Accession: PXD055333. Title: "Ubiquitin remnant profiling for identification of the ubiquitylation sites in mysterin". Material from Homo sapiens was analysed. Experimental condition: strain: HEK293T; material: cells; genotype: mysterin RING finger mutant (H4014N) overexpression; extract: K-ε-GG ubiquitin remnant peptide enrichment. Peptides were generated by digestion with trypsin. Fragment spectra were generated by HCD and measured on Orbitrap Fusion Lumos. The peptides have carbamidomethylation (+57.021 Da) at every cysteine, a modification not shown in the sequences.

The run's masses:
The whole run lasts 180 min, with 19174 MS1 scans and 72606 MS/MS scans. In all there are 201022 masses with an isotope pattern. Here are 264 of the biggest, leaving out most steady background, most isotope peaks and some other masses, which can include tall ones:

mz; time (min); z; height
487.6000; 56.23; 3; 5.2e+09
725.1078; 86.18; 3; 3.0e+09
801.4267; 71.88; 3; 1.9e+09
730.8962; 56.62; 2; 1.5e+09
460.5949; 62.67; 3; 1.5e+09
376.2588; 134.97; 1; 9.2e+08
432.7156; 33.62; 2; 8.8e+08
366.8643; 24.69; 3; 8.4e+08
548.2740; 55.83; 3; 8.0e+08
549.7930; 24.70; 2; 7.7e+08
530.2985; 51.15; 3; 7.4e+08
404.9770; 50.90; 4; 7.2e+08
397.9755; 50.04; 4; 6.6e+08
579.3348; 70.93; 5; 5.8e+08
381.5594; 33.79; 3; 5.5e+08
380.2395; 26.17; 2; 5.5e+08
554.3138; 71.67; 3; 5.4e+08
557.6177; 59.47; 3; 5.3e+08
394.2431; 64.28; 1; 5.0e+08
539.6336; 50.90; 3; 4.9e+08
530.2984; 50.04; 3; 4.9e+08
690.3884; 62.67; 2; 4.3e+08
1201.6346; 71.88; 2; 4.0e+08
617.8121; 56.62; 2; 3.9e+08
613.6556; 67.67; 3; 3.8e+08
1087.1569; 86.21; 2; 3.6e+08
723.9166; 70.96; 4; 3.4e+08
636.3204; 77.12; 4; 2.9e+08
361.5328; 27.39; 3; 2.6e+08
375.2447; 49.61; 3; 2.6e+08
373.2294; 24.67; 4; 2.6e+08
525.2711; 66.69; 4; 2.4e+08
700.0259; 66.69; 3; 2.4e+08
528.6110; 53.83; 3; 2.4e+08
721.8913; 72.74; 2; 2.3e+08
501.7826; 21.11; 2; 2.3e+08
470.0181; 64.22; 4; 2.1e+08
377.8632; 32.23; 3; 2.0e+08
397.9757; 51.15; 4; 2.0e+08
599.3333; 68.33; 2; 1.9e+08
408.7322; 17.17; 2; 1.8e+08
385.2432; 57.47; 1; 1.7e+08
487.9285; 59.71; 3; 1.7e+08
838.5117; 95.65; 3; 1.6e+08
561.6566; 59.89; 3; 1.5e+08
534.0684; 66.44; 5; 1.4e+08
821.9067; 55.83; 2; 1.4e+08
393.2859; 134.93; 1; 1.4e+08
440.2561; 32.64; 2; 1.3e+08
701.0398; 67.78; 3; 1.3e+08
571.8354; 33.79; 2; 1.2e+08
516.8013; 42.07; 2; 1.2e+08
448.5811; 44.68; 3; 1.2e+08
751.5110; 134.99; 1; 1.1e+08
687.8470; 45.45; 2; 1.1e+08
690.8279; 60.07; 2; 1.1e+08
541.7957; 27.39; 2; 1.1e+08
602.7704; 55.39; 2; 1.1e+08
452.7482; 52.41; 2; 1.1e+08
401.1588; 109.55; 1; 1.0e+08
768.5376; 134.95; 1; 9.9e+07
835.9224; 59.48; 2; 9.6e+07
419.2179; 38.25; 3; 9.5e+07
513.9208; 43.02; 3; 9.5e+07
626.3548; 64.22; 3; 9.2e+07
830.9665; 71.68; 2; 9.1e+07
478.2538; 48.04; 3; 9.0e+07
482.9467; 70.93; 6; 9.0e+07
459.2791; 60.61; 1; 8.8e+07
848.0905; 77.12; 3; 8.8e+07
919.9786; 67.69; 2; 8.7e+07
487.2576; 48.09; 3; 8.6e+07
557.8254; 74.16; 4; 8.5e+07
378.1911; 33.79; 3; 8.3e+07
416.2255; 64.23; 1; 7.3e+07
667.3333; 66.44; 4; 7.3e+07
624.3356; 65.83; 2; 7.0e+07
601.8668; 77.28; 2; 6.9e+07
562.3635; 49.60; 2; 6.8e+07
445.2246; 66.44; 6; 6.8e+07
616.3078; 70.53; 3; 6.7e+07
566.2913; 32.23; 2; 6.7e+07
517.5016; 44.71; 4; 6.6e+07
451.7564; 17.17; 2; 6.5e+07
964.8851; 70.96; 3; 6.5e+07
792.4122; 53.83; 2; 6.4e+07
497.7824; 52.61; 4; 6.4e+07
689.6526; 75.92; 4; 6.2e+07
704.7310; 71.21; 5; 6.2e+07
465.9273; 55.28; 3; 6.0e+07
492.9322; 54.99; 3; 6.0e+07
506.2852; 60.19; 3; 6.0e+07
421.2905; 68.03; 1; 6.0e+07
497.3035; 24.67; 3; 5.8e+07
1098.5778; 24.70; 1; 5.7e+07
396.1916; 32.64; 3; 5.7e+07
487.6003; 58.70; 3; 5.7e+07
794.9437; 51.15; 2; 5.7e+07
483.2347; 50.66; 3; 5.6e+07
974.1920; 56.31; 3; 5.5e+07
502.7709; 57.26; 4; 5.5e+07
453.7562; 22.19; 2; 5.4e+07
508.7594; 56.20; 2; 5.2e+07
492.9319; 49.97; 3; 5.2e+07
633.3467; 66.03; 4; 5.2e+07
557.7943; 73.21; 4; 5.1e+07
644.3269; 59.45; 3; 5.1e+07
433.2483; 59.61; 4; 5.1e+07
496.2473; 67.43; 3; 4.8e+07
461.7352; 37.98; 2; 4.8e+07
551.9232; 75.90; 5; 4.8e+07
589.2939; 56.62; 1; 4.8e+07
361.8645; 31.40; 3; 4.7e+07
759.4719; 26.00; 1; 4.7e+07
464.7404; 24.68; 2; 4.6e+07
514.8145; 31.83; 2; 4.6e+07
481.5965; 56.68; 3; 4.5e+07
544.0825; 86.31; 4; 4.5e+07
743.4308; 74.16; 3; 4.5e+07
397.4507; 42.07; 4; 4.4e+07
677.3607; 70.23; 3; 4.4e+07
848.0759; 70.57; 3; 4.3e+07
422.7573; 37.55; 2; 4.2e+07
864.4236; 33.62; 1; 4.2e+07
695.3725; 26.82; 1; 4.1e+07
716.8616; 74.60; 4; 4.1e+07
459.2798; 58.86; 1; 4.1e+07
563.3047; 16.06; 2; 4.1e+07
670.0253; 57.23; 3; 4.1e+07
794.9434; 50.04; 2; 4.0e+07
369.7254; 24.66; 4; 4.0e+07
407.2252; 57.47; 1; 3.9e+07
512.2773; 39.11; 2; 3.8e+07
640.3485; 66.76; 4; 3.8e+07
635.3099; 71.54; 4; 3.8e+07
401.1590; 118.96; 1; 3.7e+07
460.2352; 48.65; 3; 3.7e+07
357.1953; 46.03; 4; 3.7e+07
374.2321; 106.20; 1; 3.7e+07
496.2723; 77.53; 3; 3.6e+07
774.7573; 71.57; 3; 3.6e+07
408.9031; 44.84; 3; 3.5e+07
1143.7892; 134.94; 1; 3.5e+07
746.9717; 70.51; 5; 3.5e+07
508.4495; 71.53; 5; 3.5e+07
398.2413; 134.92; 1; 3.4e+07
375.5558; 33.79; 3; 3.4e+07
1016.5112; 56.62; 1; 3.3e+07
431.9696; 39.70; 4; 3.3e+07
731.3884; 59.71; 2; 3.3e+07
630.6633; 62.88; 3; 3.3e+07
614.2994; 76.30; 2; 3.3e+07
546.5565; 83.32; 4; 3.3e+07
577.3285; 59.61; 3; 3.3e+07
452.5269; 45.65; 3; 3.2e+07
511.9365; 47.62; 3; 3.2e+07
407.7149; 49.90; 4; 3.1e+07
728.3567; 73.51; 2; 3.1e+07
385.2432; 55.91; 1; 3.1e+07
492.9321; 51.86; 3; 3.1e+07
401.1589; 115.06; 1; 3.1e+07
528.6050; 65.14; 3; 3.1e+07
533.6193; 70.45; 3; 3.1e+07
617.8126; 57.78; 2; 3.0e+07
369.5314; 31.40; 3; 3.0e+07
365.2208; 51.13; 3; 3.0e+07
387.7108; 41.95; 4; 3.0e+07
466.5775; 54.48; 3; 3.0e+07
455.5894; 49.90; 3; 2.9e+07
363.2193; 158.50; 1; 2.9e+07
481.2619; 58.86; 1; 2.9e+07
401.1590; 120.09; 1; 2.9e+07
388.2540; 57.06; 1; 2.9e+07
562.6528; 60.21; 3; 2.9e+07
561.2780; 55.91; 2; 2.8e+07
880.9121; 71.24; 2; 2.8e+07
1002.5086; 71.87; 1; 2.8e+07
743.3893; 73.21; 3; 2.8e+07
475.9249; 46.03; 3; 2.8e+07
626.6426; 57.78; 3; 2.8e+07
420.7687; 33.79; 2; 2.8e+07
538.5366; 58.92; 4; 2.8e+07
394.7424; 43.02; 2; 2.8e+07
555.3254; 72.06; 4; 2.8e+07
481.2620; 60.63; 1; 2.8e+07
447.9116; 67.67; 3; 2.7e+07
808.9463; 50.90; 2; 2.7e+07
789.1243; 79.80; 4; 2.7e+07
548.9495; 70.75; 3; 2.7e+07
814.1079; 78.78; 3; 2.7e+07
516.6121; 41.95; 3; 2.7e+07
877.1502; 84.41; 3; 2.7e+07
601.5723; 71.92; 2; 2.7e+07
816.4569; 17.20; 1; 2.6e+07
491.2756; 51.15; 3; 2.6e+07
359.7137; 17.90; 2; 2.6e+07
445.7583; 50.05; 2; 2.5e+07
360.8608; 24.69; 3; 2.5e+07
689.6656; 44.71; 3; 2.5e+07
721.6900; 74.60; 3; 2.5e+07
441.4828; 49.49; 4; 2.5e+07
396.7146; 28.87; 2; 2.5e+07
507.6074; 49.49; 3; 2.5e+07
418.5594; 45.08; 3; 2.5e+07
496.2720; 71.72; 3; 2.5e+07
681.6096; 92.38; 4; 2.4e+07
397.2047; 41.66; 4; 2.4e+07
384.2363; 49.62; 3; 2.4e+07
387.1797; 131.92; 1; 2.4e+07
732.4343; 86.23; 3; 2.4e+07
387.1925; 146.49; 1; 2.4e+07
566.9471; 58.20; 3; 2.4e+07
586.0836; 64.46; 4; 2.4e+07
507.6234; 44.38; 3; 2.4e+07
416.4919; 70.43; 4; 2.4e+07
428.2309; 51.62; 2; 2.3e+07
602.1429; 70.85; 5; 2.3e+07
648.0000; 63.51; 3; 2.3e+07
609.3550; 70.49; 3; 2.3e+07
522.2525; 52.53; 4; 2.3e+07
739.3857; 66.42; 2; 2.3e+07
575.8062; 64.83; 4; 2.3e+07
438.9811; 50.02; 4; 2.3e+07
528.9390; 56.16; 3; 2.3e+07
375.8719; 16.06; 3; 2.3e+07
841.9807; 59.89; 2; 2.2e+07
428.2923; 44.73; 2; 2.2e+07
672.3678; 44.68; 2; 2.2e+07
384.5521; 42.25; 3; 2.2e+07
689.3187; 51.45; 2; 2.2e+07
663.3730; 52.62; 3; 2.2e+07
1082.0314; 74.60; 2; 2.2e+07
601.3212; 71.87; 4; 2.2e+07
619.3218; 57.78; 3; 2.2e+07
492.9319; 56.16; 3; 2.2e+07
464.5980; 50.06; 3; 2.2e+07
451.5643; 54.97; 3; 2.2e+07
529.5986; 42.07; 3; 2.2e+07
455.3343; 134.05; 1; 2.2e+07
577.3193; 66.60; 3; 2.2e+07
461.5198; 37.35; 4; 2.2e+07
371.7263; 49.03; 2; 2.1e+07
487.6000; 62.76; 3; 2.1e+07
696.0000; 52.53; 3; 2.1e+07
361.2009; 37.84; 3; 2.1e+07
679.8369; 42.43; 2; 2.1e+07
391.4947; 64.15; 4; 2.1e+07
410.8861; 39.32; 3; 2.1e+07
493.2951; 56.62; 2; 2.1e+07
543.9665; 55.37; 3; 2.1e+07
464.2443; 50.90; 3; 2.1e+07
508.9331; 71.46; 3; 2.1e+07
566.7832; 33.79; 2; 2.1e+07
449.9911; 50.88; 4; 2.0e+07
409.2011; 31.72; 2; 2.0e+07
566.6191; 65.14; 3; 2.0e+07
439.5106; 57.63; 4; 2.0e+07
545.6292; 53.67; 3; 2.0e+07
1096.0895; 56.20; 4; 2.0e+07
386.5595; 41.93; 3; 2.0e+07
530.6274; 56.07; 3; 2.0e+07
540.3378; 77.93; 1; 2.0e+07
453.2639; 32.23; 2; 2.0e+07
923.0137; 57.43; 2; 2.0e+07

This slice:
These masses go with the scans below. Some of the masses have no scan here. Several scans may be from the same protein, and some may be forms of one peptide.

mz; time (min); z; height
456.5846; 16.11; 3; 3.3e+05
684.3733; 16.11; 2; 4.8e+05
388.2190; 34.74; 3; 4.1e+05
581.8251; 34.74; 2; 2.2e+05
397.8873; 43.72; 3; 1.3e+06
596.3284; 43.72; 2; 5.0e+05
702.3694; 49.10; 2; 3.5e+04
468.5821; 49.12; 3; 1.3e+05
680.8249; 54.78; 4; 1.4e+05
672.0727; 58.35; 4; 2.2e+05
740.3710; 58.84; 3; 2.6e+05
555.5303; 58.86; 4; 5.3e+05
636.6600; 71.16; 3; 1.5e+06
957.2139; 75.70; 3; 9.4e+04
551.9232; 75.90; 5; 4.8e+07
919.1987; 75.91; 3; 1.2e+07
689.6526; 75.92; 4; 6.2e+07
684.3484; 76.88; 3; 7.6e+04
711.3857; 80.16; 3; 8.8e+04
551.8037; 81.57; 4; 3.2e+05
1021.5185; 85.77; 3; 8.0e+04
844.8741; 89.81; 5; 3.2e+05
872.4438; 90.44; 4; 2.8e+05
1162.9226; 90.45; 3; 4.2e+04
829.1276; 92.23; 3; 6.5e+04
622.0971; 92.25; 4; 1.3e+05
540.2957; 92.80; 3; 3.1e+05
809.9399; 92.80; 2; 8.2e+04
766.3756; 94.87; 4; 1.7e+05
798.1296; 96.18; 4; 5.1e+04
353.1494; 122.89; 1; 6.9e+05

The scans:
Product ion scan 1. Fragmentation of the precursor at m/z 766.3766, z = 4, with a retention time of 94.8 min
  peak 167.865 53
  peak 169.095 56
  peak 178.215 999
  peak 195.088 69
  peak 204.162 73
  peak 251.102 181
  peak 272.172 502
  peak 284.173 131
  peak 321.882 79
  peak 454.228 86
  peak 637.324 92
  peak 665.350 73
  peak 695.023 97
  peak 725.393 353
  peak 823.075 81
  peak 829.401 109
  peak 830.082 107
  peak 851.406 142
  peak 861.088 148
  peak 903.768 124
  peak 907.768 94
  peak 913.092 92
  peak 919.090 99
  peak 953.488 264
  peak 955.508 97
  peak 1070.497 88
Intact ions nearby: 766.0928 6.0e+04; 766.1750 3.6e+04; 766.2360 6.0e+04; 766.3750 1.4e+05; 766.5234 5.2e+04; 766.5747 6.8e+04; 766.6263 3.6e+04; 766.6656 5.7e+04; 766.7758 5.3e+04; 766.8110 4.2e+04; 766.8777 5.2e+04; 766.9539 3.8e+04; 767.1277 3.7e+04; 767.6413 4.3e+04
Candidate peptides:
1) LTEK[+114.0429]QTEVETVMSEVSGFPMPQLDPR - 0.60
Source protein: Bystin (BYSL, Q13895), if the peptide is right
Fragment ions:
* 272.17 = y2
* 725.39 = y6
* 953.49 = y8
* 851.41 = b14-H2O(2+)
* 637.32 = b10(2+)
* 454.23 = int. PQLD

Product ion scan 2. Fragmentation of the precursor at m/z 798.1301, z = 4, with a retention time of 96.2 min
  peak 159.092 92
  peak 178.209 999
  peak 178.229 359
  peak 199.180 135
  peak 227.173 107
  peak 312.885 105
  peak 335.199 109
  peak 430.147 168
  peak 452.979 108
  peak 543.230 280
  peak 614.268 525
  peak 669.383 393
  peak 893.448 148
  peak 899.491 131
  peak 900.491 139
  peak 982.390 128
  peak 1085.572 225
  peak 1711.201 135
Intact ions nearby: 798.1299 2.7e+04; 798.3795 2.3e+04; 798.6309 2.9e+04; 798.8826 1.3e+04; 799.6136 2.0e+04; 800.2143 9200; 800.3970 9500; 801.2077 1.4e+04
Candidate peptides:
1) LLMNSCSEDK[+114.0429]YVTSAYQWMVPFLHR - 0.60
Source protein: NBAS subunit of NRZ tethering complex (NBAS, A2RRP1), if the peptide is right
Fragment ions:
* 669.38 = y5
* 1085.57 = y8
* 900.49 = y7 M+1
* 199.18 = a2
* 899.49 = y7
* 335.20 = y5(2+)
* 227.17 = b2
* 159.09 = immonium W

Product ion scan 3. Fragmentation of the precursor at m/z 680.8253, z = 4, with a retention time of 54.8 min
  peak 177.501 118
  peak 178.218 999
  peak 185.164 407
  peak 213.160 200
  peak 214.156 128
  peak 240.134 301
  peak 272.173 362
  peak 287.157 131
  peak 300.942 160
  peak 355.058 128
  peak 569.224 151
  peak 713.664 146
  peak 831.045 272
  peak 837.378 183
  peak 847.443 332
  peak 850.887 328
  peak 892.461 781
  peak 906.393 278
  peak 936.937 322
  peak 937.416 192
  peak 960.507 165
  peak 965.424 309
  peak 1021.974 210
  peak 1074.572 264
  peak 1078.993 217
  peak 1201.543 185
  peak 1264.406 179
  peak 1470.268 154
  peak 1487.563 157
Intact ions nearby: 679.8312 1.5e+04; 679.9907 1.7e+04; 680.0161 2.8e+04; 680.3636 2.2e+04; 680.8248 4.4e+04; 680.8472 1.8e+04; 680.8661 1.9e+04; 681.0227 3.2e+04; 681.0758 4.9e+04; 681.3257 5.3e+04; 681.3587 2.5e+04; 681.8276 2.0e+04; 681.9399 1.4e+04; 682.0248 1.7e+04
Candidate peptides:
1) LVSYTNLTQGAK[+114.0429]EHEEAESGEGTR - 0.90
Source protein: Solute carrier family 12 member 4 (SLC12A4, Q9UP95)
Fragment ions:
* 892.46 = b8
* 185.16 = a2
* 850.89 = y15(2+)
* 965.42 = y17(2+)
* 906.39 = y16-NH3(2+)
* 1078.99 = y19(2+)
* 1021.97 = y18(2+)
* 213.16 = b2

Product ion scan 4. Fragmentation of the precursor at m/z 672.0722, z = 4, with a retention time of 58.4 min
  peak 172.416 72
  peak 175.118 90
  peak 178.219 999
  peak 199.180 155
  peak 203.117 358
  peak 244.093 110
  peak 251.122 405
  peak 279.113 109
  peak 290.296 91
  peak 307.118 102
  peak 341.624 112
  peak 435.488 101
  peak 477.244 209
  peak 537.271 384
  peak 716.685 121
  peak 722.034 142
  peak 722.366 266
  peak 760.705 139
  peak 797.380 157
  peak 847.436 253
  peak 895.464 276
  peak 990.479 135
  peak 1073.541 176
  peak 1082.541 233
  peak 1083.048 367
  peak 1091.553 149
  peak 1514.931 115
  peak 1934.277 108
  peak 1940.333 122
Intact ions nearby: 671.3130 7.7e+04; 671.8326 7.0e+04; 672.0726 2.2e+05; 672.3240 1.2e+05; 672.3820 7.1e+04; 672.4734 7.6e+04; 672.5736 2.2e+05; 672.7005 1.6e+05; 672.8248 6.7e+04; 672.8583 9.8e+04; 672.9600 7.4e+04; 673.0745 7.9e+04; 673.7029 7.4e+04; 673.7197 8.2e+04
Candidate peptides:
1) FMQDPSLVGHTGLDNPEQK[+114.0429]SSQR - 0.90
Source protein: NEDD4-binding protein 2 (N4BP2, Q86UW6)
Fragment ions:
* 251.12 = a2
* 537.27 = y8(2+)
* 1083.05 = y19(2+) M+1
* 722.37 = y19(3+) M+1
* 847.44 = y6
* 1082.54 = y19(2+)
* 477.24 = y4
* 1073.54 = y8
* 722.03 = y19(3+)
* 990.48 = y17(2+)
* 279.11 = b2
* 175.12 = y1

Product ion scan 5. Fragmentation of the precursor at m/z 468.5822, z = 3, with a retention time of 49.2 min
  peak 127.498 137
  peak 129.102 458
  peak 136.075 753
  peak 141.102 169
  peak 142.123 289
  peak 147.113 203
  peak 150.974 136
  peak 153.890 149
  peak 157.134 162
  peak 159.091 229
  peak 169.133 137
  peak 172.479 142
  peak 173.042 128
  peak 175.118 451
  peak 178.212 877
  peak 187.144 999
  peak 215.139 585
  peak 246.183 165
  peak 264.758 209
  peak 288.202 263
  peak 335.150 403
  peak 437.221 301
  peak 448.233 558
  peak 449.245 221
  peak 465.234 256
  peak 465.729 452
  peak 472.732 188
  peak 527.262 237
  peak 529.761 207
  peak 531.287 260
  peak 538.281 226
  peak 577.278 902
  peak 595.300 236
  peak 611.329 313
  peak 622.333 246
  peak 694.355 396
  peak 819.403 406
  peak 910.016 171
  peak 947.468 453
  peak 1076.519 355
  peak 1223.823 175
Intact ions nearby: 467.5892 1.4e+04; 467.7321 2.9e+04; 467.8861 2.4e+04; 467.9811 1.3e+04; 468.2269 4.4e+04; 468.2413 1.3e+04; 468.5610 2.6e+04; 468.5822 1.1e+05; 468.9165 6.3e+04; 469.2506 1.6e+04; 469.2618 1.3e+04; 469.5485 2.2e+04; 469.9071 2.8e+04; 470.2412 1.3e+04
Candidate peptides:
1) LTLEQK[+114.0429]ELCR - 0.99
Source protein: NBAS subunit of NRZ tethering complex (NBAS, A2RRP1)
Fragment ions:
* 187.14 = a2
* 577.28 = y4
* 215.14 = b2
* 448.23 = y3
* 947.47 = y6
* 465.73 = y6-NH3(2+)
* 175.12 = y1
* 819.40 = y5
* 335.15 = y2
* 1076.52 = y7
* 465.23 = y6-H2O(2+)
* 595.30 = y8(2+)
* 529.76 = y7-H2O(2+)

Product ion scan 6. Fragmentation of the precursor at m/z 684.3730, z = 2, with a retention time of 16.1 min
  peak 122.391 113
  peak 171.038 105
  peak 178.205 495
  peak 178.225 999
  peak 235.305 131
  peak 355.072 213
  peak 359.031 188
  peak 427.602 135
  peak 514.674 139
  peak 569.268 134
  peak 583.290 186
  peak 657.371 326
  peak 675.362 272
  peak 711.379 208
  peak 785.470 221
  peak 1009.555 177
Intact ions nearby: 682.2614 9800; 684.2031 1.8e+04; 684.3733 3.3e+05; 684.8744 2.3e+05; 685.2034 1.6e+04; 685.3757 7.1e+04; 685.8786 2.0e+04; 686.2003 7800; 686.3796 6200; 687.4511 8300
Candidate peptides:
1) KTESHKPGK[+114.0429]NK - 0.70
2) KTESHKPGKNK[+114.0429] - 0.20
Source protein: Histone H2A type 2-B (H2AC21, Q8IUE6)
Fragment ions for the leading candidate:
* 657.37 = y5
* 675.36 = prec-H2O(2+)
* 785.47 = y6
* 711.38 = b6
* 583.29 = b5
* 1009.56 = y8

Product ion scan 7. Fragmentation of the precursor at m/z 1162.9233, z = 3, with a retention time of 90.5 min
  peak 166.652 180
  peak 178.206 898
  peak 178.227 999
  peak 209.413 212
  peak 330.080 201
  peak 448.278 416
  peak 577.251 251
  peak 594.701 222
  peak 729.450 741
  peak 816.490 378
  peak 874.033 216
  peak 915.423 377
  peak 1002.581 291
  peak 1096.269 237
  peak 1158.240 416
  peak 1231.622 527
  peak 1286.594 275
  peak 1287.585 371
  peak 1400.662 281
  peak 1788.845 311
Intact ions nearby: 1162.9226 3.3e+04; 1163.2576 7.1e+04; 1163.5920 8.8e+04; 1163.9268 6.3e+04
Candidate peptides:
1) IYHCNINSQGVICLDILK[+114.0429]DNWSPALTISK - 0.90
Source protein: Ubiquitin-conjugating enzyme E2 E1 (UBE2E1, P51965) (or a close relative)
Fragment ions:
* 729.45 = y7
* 1231.62 = y11
* 448.28 = y4
* 816.49 = y8
* 915.42 = b7
* 1002.58 = y9
* 1286.59 = b11

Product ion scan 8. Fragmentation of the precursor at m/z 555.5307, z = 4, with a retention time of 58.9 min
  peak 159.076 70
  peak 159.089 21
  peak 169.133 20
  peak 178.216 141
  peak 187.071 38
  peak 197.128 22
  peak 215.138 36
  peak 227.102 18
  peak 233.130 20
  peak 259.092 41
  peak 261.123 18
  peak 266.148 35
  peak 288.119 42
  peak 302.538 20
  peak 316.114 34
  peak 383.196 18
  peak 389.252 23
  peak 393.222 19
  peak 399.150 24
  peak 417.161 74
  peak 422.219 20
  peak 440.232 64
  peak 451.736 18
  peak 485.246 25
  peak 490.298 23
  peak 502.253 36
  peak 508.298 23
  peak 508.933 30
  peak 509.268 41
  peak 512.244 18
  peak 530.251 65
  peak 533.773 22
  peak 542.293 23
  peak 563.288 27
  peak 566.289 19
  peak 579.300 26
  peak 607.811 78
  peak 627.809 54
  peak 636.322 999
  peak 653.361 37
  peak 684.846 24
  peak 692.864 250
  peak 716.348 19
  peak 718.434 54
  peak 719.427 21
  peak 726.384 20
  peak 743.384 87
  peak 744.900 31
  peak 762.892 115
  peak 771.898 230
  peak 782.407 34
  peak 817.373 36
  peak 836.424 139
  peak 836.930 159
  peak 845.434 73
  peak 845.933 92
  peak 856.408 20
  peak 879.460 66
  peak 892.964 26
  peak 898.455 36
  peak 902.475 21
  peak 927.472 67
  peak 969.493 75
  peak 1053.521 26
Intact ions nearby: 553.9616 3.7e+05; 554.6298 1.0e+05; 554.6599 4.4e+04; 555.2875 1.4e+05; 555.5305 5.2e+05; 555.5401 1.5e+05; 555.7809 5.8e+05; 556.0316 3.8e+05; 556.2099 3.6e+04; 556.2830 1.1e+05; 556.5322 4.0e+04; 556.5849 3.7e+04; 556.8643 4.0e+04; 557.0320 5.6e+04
Candidate peptides:
1) TGEEIFGTIGMRPNAK[+114.0429]NNR - 0.99
Source protein: Protein arginine N-methyltransferase 1 (PRMT1, Q99873)
Fragment ions:
* 636.32 = y10(2+)
* 692.86 = y11(2+)
* 771.90 = y13(2+)
* 836.93 = y14-H2O(2+) M+1
* 836.42 = y14-H2O(2+)
* 762.89 = y13-H2O(2+)
* 845.93 = y14(2+) M+1
* 743.38 = y12(2+)
* 607.81 = y9(2+)
* 417.16 = b4
* 845.43 = y14(2+)
* 159.08 = b2
* 927.47 = y7
* 530.25 = b5
* 627.81 = y10-NH3(2+)
* 288.12 = b3
* 259.09 = int. EE
* 187.07 = int. GE
* 215.14 = int. TI
* 817.37 = b8-H2O
* 502.25 = a5
* 316.11 = int. GEE
* 892.96 = y15-H2O(2+)
* 399.15 = b4-H2O
* 542.29 = y8(2+)
* 533.77 = y8-NH3(2+)
* 197.13 = int. TI-H2O

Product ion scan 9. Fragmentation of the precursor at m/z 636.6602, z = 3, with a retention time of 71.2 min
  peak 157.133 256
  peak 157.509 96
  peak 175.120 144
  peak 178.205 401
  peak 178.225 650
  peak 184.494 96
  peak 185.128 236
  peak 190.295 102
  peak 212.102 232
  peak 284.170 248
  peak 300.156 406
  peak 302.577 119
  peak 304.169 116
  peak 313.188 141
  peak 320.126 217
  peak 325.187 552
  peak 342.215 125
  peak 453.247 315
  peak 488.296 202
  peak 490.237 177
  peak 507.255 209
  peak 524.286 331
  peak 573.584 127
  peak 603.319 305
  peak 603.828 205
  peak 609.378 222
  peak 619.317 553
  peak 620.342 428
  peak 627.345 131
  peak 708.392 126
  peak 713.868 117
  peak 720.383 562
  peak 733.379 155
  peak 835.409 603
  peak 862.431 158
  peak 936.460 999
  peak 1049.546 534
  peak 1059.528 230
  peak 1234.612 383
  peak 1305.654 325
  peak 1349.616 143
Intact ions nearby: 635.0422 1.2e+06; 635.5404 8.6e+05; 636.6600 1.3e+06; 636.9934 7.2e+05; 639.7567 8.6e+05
Candidate peptides:
1) LADFGVAGQLTDTMAK[+114.0429]R - 0.99
Source protein: Serine/threonine-protein kinase 4 (STK4, Q13043) (or a close relative)
Fragment ions:
* 936.46 = y7
* 835.41 = y6
* 720.38 = y5
* 1049.55 = y8
* 300.16 = b3
* 1234.61 = y10
* 1305.65 = y11
* 603.32 = b6
* 157.13 = a2
* 185.13 = b2
* 320.13 = int. DFG
* 488.30 = y3
* 862.43 = y15(2+)
* 175.12 = y1

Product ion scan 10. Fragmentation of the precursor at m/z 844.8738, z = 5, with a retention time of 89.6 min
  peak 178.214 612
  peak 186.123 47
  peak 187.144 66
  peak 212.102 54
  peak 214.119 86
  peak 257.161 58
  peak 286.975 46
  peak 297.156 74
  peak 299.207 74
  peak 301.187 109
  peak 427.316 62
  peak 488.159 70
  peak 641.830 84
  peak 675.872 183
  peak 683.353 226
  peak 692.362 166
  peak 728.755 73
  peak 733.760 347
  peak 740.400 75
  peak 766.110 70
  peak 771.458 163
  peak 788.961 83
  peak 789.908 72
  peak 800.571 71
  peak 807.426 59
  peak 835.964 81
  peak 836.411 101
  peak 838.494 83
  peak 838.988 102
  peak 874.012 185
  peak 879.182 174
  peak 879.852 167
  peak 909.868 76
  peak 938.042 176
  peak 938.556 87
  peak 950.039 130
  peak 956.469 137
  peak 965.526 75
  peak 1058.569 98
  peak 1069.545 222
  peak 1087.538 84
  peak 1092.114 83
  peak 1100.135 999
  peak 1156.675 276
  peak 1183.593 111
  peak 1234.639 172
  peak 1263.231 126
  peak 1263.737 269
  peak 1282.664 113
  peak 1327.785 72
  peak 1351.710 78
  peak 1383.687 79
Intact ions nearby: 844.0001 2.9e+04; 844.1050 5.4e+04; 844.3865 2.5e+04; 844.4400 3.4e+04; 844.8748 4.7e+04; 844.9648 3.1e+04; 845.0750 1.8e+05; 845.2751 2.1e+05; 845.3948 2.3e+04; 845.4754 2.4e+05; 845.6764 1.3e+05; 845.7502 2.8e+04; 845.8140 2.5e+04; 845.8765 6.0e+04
Candidate peptides:
1) NDEELNKLLGGVTIAQGGVLPNIQAVLLPKK[+114.0429]TESHKPGK - 0.35
2) NDEELNKLLGGVTIAQGGVLPNIQAVLLPKKTESHK[+114.0429]PGK - 0.30
3) NDEELNKLLGGVTIAQGGVLPNIQAVLLPK[+114.0429]KTESHKPGK - 0.25
Source protein: Histone H2A type 2-B (H2AC21, Q8IUE6)
Fragment ions for the leading candidate:
* 1100.14 = y19(2+)
* 733.76 = y19(3+)
* 1156.68 = y20(2+)
* 1263.74 = y23(2+) M+1
* 683.35 = b13-H2O(2+)
* 1069.55 = b9
* 874.01 = y15(2+)
* 675.87 = y11(2+)
* 938.04 = y16(2+)
* 692.36 = b13(2+)
* 771.46 = y20(3+)
* 956.47 = b8
* 1263.23 = y23(2+)
* 1282.66 = b12
* 1183.59 = b11
* 301.19 = y3
* 838.99 = y14(2+) M+1
* 214.12 = int. GGV
* 641.83 = b12(2+)
* 788.96 = y13(2+)
* 838.49 = y14(2+)
* 1383.69 = b13
* 488.16 = b4
* 212.10 = int. PN
* 186.12 = y2-H2O

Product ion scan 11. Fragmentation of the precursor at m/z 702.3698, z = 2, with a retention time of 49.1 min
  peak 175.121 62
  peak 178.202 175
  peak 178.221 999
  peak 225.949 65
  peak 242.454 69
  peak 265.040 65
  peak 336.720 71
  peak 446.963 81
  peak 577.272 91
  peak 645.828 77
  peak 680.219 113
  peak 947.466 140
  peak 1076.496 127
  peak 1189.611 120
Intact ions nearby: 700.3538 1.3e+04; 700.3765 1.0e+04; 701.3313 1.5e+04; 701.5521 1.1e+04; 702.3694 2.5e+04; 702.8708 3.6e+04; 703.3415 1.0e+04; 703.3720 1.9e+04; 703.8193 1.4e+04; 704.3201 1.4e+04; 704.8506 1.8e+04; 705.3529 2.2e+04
Same neutral mass as scan 5, at another charge and at about the same time. The peaks in common include that scan's y1, y4, y6 and y7.
Candidate peptides:
1) LTLEQK[+114.0429]ELCR - 0.99
Source protein: NBAS subunit of NRZ tethering complex (NBAS, A2RRP1)
Fragment ions:
* 947.47 = y6
* 1076.50 = y7
* 1189.61 = y8
* 577.27 = y4
* 645.83 = y9(2+)
* 175.12 = y1

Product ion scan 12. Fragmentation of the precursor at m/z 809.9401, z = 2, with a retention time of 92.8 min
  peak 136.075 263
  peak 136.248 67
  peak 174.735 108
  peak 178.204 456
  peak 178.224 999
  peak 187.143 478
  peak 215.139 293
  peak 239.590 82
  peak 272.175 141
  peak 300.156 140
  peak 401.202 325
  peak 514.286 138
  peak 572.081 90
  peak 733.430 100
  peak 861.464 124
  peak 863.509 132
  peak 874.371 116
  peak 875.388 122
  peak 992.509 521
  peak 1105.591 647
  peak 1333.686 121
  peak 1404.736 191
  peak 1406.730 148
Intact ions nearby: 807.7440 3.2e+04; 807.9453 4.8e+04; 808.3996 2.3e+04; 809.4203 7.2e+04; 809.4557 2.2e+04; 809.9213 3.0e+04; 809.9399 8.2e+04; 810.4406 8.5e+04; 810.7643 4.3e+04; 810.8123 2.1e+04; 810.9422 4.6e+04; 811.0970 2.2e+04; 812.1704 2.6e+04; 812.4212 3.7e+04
Candidate peptides:
1) TLADIIMEK[+114.0429]LTEK - 0.90
2) TLADIIMEKLTEK[+114.0429] - 0.10
Source protein: Bystin (BYSL, Q13895)
Fragment ions for the leading candidate:
* 1105.59 = y8
* 992.51 = y7
* 187.14 = a2
* 401.20 = b4
* 215.14 = b2
* 1404.74 = y11
* 300.16 = int. LAD
* 514.29 = b5
* 861.46 = y6

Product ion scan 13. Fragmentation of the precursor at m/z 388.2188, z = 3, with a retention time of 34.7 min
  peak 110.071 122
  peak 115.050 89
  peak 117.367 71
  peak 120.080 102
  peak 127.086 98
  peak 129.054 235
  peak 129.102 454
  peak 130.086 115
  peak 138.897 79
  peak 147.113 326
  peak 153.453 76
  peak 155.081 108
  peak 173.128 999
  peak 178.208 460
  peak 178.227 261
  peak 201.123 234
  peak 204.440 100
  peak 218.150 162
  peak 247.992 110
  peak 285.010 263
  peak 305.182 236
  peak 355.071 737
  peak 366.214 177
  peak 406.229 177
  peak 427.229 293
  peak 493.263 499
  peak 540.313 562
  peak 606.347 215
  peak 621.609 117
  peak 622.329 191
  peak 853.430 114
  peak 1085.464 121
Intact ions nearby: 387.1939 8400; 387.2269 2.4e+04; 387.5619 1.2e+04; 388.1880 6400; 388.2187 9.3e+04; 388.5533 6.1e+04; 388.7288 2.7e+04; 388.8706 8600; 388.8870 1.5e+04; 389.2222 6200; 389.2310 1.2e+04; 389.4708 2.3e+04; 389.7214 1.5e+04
Candidate peptides:
1) NSK[+114.0429]LLSTSAK - 0.99
Source protein: Ubiquitin-conjugating enzyme E2 E1 (UBE2E1, P51965)
Fragment ions:
* 493.26 = y5
* 129.10 = y1-H2O
* 147.11 = y1
* 305.18 = y3
* 201.12 = y2-NH3
* 606.35 = y6
* 406.23 = y4
* 218.15 = y2
* 130.09 = y1-NH3

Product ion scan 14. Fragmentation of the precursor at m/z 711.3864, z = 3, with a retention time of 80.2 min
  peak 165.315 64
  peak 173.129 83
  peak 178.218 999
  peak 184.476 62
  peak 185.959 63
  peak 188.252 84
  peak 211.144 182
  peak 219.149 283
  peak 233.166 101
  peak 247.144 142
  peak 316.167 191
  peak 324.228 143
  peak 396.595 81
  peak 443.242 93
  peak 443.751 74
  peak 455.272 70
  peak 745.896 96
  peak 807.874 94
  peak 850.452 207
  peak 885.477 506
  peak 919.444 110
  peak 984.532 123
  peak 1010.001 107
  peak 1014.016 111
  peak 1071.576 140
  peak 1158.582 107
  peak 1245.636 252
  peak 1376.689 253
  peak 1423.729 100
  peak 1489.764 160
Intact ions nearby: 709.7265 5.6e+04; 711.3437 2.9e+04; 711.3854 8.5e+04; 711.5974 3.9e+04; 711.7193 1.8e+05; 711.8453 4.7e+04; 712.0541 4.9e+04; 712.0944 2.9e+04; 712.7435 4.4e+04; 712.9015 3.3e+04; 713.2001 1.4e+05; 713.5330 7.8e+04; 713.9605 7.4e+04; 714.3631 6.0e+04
Candidate peptides:
1) FVSVPIIMSSSVPEK[+114.0429]IER - 0.90
Source protein: NEDD4-binding protein 2 (N4BP2, Q86UW6)
Fragment ions:
* 885.48 = y6
* 219.15 = a2
* 1376.69 = y11
* 1245.64 = y10
* 850.45 = y14(2+)
* 316.17 = b3-H2O
* 211.14 = int. PI
* 1489.76 = y12
* 324.23 = int. PII
* 247.14 = b2
* 1071.58 = y8
* 443.24 = y6(2+)

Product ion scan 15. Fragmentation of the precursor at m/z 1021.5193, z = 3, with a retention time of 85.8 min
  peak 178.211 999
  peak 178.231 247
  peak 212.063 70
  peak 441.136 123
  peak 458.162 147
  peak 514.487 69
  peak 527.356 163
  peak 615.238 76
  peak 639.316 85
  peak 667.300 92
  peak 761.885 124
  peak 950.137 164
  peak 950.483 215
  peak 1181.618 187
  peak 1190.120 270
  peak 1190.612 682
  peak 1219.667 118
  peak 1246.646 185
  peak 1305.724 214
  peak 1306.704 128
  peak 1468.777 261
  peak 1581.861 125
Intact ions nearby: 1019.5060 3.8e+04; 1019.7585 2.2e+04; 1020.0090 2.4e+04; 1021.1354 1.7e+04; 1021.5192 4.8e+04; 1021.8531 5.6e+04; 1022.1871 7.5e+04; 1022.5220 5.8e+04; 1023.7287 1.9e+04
Candidate peptides:
1) NNNDILPNSQEELLYSSK[+114.0429]QSFPGILK - 0.90
Source protein: NEDD4-binding protein 2 (N4BP2, Q86UW6)
Fragment ions:
* 1190.61 = y20(2+) M+1
* 1190.12 = y20(2+)
* 1468.78 = y12
* 1305.72 = y11
* 1181.62 = y20-NH3(2+)
* 1246.65 = y21(2+)
* 527.36 = y5
* 458.16 = b4
* 1581.86 = y13
* 441.14 = b4-NH3
* 667.30 = b6-NH3
* 212.06 = b2-NH3

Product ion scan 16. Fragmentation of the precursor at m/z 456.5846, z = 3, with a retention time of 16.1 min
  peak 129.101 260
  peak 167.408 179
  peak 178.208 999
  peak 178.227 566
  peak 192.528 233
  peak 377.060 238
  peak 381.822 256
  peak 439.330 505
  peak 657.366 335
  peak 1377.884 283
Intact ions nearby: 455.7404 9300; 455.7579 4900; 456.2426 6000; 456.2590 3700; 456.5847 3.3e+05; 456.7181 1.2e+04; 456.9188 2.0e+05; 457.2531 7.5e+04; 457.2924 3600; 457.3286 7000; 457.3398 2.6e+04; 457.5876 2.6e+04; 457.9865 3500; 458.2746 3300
Candidate peptides:
1) KTESHKPGK[+114.0429]NK - 0.55
Source protein: Histone H2A type 2-B (H2AC21, Q8IUE6), if the peptide is right
Fragment ions:
* 657.37 = y5
* 129.10 = y1-H2O

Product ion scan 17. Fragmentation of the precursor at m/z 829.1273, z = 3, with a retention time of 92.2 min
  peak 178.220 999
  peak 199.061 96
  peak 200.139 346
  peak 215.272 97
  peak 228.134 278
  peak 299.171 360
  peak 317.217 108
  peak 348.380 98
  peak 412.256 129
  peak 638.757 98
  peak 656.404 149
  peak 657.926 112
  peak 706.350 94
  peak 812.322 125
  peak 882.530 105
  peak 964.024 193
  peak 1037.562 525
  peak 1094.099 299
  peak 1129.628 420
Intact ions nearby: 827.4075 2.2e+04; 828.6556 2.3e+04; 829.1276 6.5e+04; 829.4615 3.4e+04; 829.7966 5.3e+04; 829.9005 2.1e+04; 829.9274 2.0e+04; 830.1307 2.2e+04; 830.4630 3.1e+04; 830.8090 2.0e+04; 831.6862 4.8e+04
Candidate peptides:
1) NLALFEEELDIRPK[+114.0429]VSSLLGK - 0.85
Source protein: Solute carrier family 12 member 4 (SLC12A4, Q9UP95)
Fragment ions:
* 1037.56 = y17(2+)
* 1129.63 = y19(2+)
* 299.17 = b3
* 200.14 = a2
* 1094.10 = y18(2+)
* 228.13 = b2
* 964.02 = y16(2+)
* 656.40 = y11(2+)
* 412.26 = b4
* 317.22 = y3

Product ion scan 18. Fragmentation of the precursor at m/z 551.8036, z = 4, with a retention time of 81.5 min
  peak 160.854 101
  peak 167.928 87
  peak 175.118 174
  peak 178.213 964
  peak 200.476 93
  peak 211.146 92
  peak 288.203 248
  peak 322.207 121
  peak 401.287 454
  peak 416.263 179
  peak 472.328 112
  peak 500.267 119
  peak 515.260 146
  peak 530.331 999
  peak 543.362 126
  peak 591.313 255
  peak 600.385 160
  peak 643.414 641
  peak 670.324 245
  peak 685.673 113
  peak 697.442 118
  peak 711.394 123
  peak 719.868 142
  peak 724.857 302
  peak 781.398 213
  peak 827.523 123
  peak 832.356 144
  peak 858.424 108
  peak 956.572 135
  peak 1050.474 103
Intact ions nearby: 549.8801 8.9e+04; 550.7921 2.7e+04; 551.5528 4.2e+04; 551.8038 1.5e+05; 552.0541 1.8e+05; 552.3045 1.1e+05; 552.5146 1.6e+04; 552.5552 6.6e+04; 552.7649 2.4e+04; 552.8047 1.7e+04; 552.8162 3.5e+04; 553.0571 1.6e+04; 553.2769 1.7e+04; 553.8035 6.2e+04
Candidate peptides:
1) YKADLATDQK[+114.0429]EALLELLR - 0.95
Source protein: Bystin (BYSL, Q13895)
Fragment ions:
* 530.33 = y4
* 643.41 = y5
* 401.29 = y3
* 724.86 = b12(2+)
* 591.31 = b5
* 288.20 = y2
* 781.40 = b13(2+)
* 175.12 = y1
* 956.57 = y8
* 827.52 = y7
* 322.21 = y5(2+)

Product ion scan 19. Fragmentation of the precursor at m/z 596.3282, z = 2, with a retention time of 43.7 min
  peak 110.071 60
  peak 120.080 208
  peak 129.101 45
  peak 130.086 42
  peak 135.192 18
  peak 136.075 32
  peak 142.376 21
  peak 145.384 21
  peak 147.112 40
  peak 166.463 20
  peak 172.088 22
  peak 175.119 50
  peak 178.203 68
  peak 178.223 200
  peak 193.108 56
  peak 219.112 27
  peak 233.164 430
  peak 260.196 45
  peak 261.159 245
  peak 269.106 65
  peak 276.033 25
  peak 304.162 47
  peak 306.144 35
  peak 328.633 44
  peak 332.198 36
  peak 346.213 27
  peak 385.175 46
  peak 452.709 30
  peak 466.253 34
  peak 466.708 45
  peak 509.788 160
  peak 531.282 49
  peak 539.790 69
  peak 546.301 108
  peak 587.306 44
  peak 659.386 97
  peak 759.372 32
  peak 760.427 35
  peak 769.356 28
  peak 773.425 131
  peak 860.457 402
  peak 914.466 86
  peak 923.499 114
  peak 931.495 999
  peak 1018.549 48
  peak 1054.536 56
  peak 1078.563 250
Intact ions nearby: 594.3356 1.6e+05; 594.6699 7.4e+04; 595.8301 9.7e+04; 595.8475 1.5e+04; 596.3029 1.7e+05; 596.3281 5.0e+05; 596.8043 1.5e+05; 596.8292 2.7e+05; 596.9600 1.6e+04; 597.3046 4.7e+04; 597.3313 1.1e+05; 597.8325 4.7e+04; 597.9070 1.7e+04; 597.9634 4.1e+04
Candidate peptides:
1) IFASNLK[+114.0429]ER - 0.99
Source protein: Bystin (BYSL, Q13895)
Fragment ions:
* 931.50 = y7
* 233.16 = a2
* 860.46 = y6
* 1078.56 = y8
* 261.16 = b2
* 120.08 = immonium F
* 773.43 = y5
* 546.30 = y3
* 659.39 = y4
* 914.47 = y7-NH3
* 539.79 = y8(2+)
* 175.12 = y1
* 304.16 = y2
* 332.20 = b3
* 306.14 = int. FAS
* 466.25 = y7(2+)
* 219.11 = int. FA

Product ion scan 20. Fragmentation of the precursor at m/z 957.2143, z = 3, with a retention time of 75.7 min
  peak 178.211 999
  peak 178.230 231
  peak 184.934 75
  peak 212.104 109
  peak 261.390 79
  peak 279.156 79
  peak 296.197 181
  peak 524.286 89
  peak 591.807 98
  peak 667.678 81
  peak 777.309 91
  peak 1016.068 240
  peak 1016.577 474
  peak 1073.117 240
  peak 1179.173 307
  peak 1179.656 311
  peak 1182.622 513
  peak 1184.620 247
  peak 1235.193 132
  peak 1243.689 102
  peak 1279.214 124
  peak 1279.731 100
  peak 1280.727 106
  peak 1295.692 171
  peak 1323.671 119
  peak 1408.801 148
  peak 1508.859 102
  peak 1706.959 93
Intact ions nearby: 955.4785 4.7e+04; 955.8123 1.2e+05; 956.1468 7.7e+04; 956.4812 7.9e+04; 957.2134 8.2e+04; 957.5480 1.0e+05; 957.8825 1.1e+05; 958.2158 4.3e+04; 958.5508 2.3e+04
Candidate peptides:
1) VTIAQGGVLPNIQAVLLPK[+114.0429]K[+114.0429]TESHK - 0.35
Source protein: Histone H2A type 2-B (H2AC21, Q8IUE6) (or a close relative), if the peptide is right
Fragment ions:
* 1182.62 = y8
* 1016.58 = y16(2+) M+1
* 1179.17 = y20(2+)
* 1016.07 = y16(2+)
* 296.20 = b3-H2O
* 1295.69 = y9
* 1408.80 = y10
* 591.81 = y8(2+)
* 1706.96 = y13
* 524.29 = int. PNIQA

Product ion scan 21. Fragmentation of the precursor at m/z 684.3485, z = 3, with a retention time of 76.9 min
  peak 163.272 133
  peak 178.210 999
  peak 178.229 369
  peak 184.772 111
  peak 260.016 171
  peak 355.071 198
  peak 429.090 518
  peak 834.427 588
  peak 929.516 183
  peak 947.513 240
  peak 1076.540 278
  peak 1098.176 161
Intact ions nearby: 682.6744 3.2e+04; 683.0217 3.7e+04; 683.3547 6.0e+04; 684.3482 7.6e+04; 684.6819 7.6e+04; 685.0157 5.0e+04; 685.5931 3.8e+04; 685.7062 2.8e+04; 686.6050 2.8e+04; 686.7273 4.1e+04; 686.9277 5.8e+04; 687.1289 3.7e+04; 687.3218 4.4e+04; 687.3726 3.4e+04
Candidate peptides:
1) FQK[+114.0429]SAGLEEIEQELTSK - 0.60
Source protein: BCAS3 microtubule associated cell migration factor (BCAS3, Q9H6U6), if the peptide is right
Fragment ions:
* 834.43 = y7
* 1076.54 = y9
* 947.51 = y8

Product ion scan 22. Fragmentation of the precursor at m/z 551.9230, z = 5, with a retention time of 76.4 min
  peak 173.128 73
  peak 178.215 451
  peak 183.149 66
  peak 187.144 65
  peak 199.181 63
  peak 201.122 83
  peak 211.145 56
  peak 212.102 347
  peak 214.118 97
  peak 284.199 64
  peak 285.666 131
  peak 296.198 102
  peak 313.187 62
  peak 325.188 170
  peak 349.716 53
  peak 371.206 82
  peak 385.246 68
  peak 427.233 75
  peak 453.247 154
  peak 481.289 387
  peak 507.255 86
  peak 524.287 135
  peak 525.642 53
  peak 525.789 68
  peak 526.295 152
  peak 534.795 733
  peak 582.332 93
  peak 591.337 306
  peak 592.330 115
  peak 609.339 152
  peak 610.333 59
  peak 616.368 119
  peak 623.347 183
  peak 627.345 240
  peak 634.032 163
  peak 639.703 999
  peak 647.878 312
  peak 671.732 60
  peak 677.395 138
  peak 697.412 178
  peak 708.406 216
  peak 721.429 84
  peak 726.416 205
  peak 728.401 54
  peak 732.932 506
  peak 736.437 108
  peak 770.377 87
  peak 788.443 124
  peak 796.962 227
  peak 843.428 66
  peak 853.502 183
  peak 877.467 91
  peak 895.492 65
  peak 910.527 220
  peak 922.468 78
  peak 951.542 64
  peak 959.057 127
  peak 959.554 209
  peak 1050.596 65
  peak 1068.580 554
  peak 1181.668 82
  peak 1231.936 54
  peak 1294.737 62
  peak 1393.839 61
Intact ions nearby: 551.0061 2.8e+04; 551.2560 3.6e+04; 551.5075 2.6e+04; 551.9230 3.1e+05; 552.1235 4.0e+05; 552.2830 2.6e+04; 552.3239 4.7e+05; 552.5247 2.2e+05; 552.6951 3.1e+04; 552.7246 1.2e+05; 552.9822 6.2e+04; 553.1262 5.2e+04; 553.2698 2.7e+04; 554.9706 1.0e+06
Candidate peptides:
1) VTIAQGGVLPNIQAVLLPKK[+114.0429]TESHK - 0.85
2) VTIAQGGVLPNIQAVLLPK[+114.0429]KTESHK - 0.15
Source protein: Histone H2A type 2-B (H2AC21, Q8IUE6) (or a close relative)
Fragment ions for the leading candidate:
* 639.70 = y16(3+)
* 534.80 = y8(2+)
* 1068.58 = y8
* 732.93 = y12(2+)
* 212.10 = int. PN
* 647.88 = y10(2+)
* 591.34 = y9(2+)
* 627.35 = b7
* 796.96 = y13(2+)
* 910.53 = y15(2+)
* 708.41 = b8-H2O
* 959.55 = y16(2+) M+1
* 726.42 = b8
* 853.50 = y14(2+)
* 697.41 = y11(2+)
* 325.19 = int. LPN
* 453.25 = int. PNIQ
* 609.34 = b7-H2O
* 677.40 = y17(3+)
* 524.29 = int. PNIQA
* 959.06 = y16(2+)
* 788.44 = y13-NH3(2+)
* 296.20 = b3-H2O
* 214.12 = int. GGV
* 582.33 = y9-H2O(2+)
* 201.12 = b2
* 1181.67 = y9
* 371.21 = y3
* 427.23 = int. NIQA
* 173.13 = a2
* 385.25 = b4
* 525.79 = y8-H2O(2+)
* 183.15 = int. LP-CO
* 843.43 = y6
* 1050.60 = b11
* 284.20 = int. AVL
* 313.19 = int. IAQ
* 1294.74 = y10
* 211.15 = int. LP

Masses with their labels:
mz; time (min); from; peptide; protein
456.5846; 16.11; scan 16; KTESHKPGK[+114.0429]NK (uncertain); H2AC21, if the peptide is right
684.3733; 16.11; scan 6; KTESHKPGK[+114.0429]NK (site uncertain); H2AC21
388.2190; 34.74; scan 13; NSK[+114.0429]LLSTSAK; UBE2E1
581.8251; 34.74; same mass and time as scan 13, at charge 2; NSK[+114.0429]LLSTSAK; UBE2E1
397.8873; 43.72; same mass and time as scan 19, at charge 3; IFASNLK[+114.0429]ER; BYSL
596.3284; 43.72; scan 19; IFASNLK[+114.0429]ER; BYSL
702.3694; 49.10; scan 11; LTLEQK[+114.0429]ELCR; NBAS
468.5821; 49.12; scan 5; LTLEQK[+114.0429]ELCR; NBAS
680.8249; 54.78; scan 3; LVSYTNLTQGAK[+114.0429]EHEEAESGEGTR; SLC12A4
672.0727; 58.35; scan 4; FMQDPSLVGHTGLDNPEQK[+114.0429]SSQR; N4BP2
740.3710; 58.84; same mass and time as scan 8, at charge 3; TGEEIFGTIGMRPNAK[+114.0429]NNR; PRMT1
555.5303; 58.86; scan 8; TGEEIFGTIGMRPNAK[+114.0429]NNR; PRMT1
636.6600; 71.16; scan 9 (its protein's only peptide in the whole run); LADFGVAGQLTDTMAK[+114.0429]R; STK4 (or a close relative) (rests on one peptide)
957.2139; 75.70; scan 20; VTIAQGGVLPNIQAVLLPK[+114.0429]K[+114.0429]TESHK (only a guess); H2AC21 (or a close relative), if the peptide is right
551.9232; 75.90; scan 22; VTIAQGGVLPNIQAVLLPKK[+114.0429]TESHK (site uncertain); H2AC21 (or a close relative)
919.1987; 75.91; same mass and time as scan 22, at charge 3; VTIAQGGVLPNIQAVLLPKK[+114.0429]TESHK (site uncertain); H2AC21 (or a close relative)
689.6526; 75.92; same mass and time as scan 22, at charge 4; VTIAQGGVLPNIQAVLLPKK[+114.0429]TESHK (site uncertain); H2AC21 (or a close relative)
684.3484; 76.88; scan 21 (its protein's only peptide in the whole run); FQK[+114.0429]SAGLEEIEQELTSK (uncertain); BCAS3, if the peptide is right (rests on one peptide)
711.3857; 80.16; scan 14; FVSVPIIMSSSVPEK[+114.0429]IER; N4BP2
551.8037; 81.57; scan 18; YKADLATDQK[+114.0429]EALLELLR; BYSL
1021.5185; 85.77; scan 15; NNNDILPNSQEELLYSSK[+114.0429]QSFPGILK; N4BP2
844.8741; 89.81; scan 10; NDEELNKLLGGVTIAQGGVLPNIQAVLLPKK[+114.0429]TESHKPGK (site uncertain); H2AC21
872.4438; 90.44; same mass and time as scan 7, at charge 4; IYHCNINSQGVICLDILK[+114.0429]DNWSPALTISK; UBE2E1 (or a close relative)
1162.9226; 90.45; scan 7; IYHCNINSQGVICLDILK[+114.0429]DNWSPALTISK; UBE2E1 (or a close relative)
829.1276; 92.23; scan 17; NLALFEEELDIRPK[+114.0429]VSSLLGK; SLC12A4
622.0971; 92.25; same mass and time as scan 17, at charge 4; NLALFEEELDIRPK[+114.0429]VSSLLGK; SLC12A4
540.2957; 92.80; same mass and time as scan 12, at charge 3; TLADIIMEK[+114.0429]LTEK (site uncertain); BYSL
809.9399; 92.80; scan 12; TLADIIMEK[+114.0429]LTEK (site uncertain); BYSL
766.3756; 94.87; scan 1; LTEK[+114.0429]QTEVETVMSEVSGFPMPQLDPR (uncertain); BYSL, if the peptide is right
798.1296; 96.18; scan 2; LLMNSCSEDK[+114.0429]YVTSAYQWMVPFLHR (uncertain); NBAS, if the peptide is right
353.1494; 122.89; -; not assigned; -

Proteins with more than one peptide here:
- Scans 3 and 17: 2 peptides of Solute carrier family 12 member 4 (SLC12A4, Q9UP95). These scans cover residues 65-109 of its 1085 residues.
- Scans 4, 14 and 15: 3 peptides of NEDD4-binding protein 2 (N4BP2, Q86UW6). These scans cover residues 576-593, 1230-1255 and 1441-1463 of its 1770 residues.
- Scans 6, 10 and 22: 3 peptides of Histone H2A type 2-B (H2AC21, Q8IUE6). These scans cover residues 90-130 of its 130 residues. 1 of the peptides could also come from a close relative. Scans 16 and 20 may belong here too.
- Scans 7 and 13: 2 peptides of Ubiquitin-conjugating enzyme E2 E1 (UBE2E1, P51965). These scans cover residues 41-50 and 119-147 of its 193 residues. 1 of the peptides could also come from a close relative.
- Scans 12, 18 and 19: 3 peptides of Bystin (BYSL, Q13895). These scans cover residues 146-158, 236-244 and 389-406 of its 437 residues. Scan 1 may belong here too.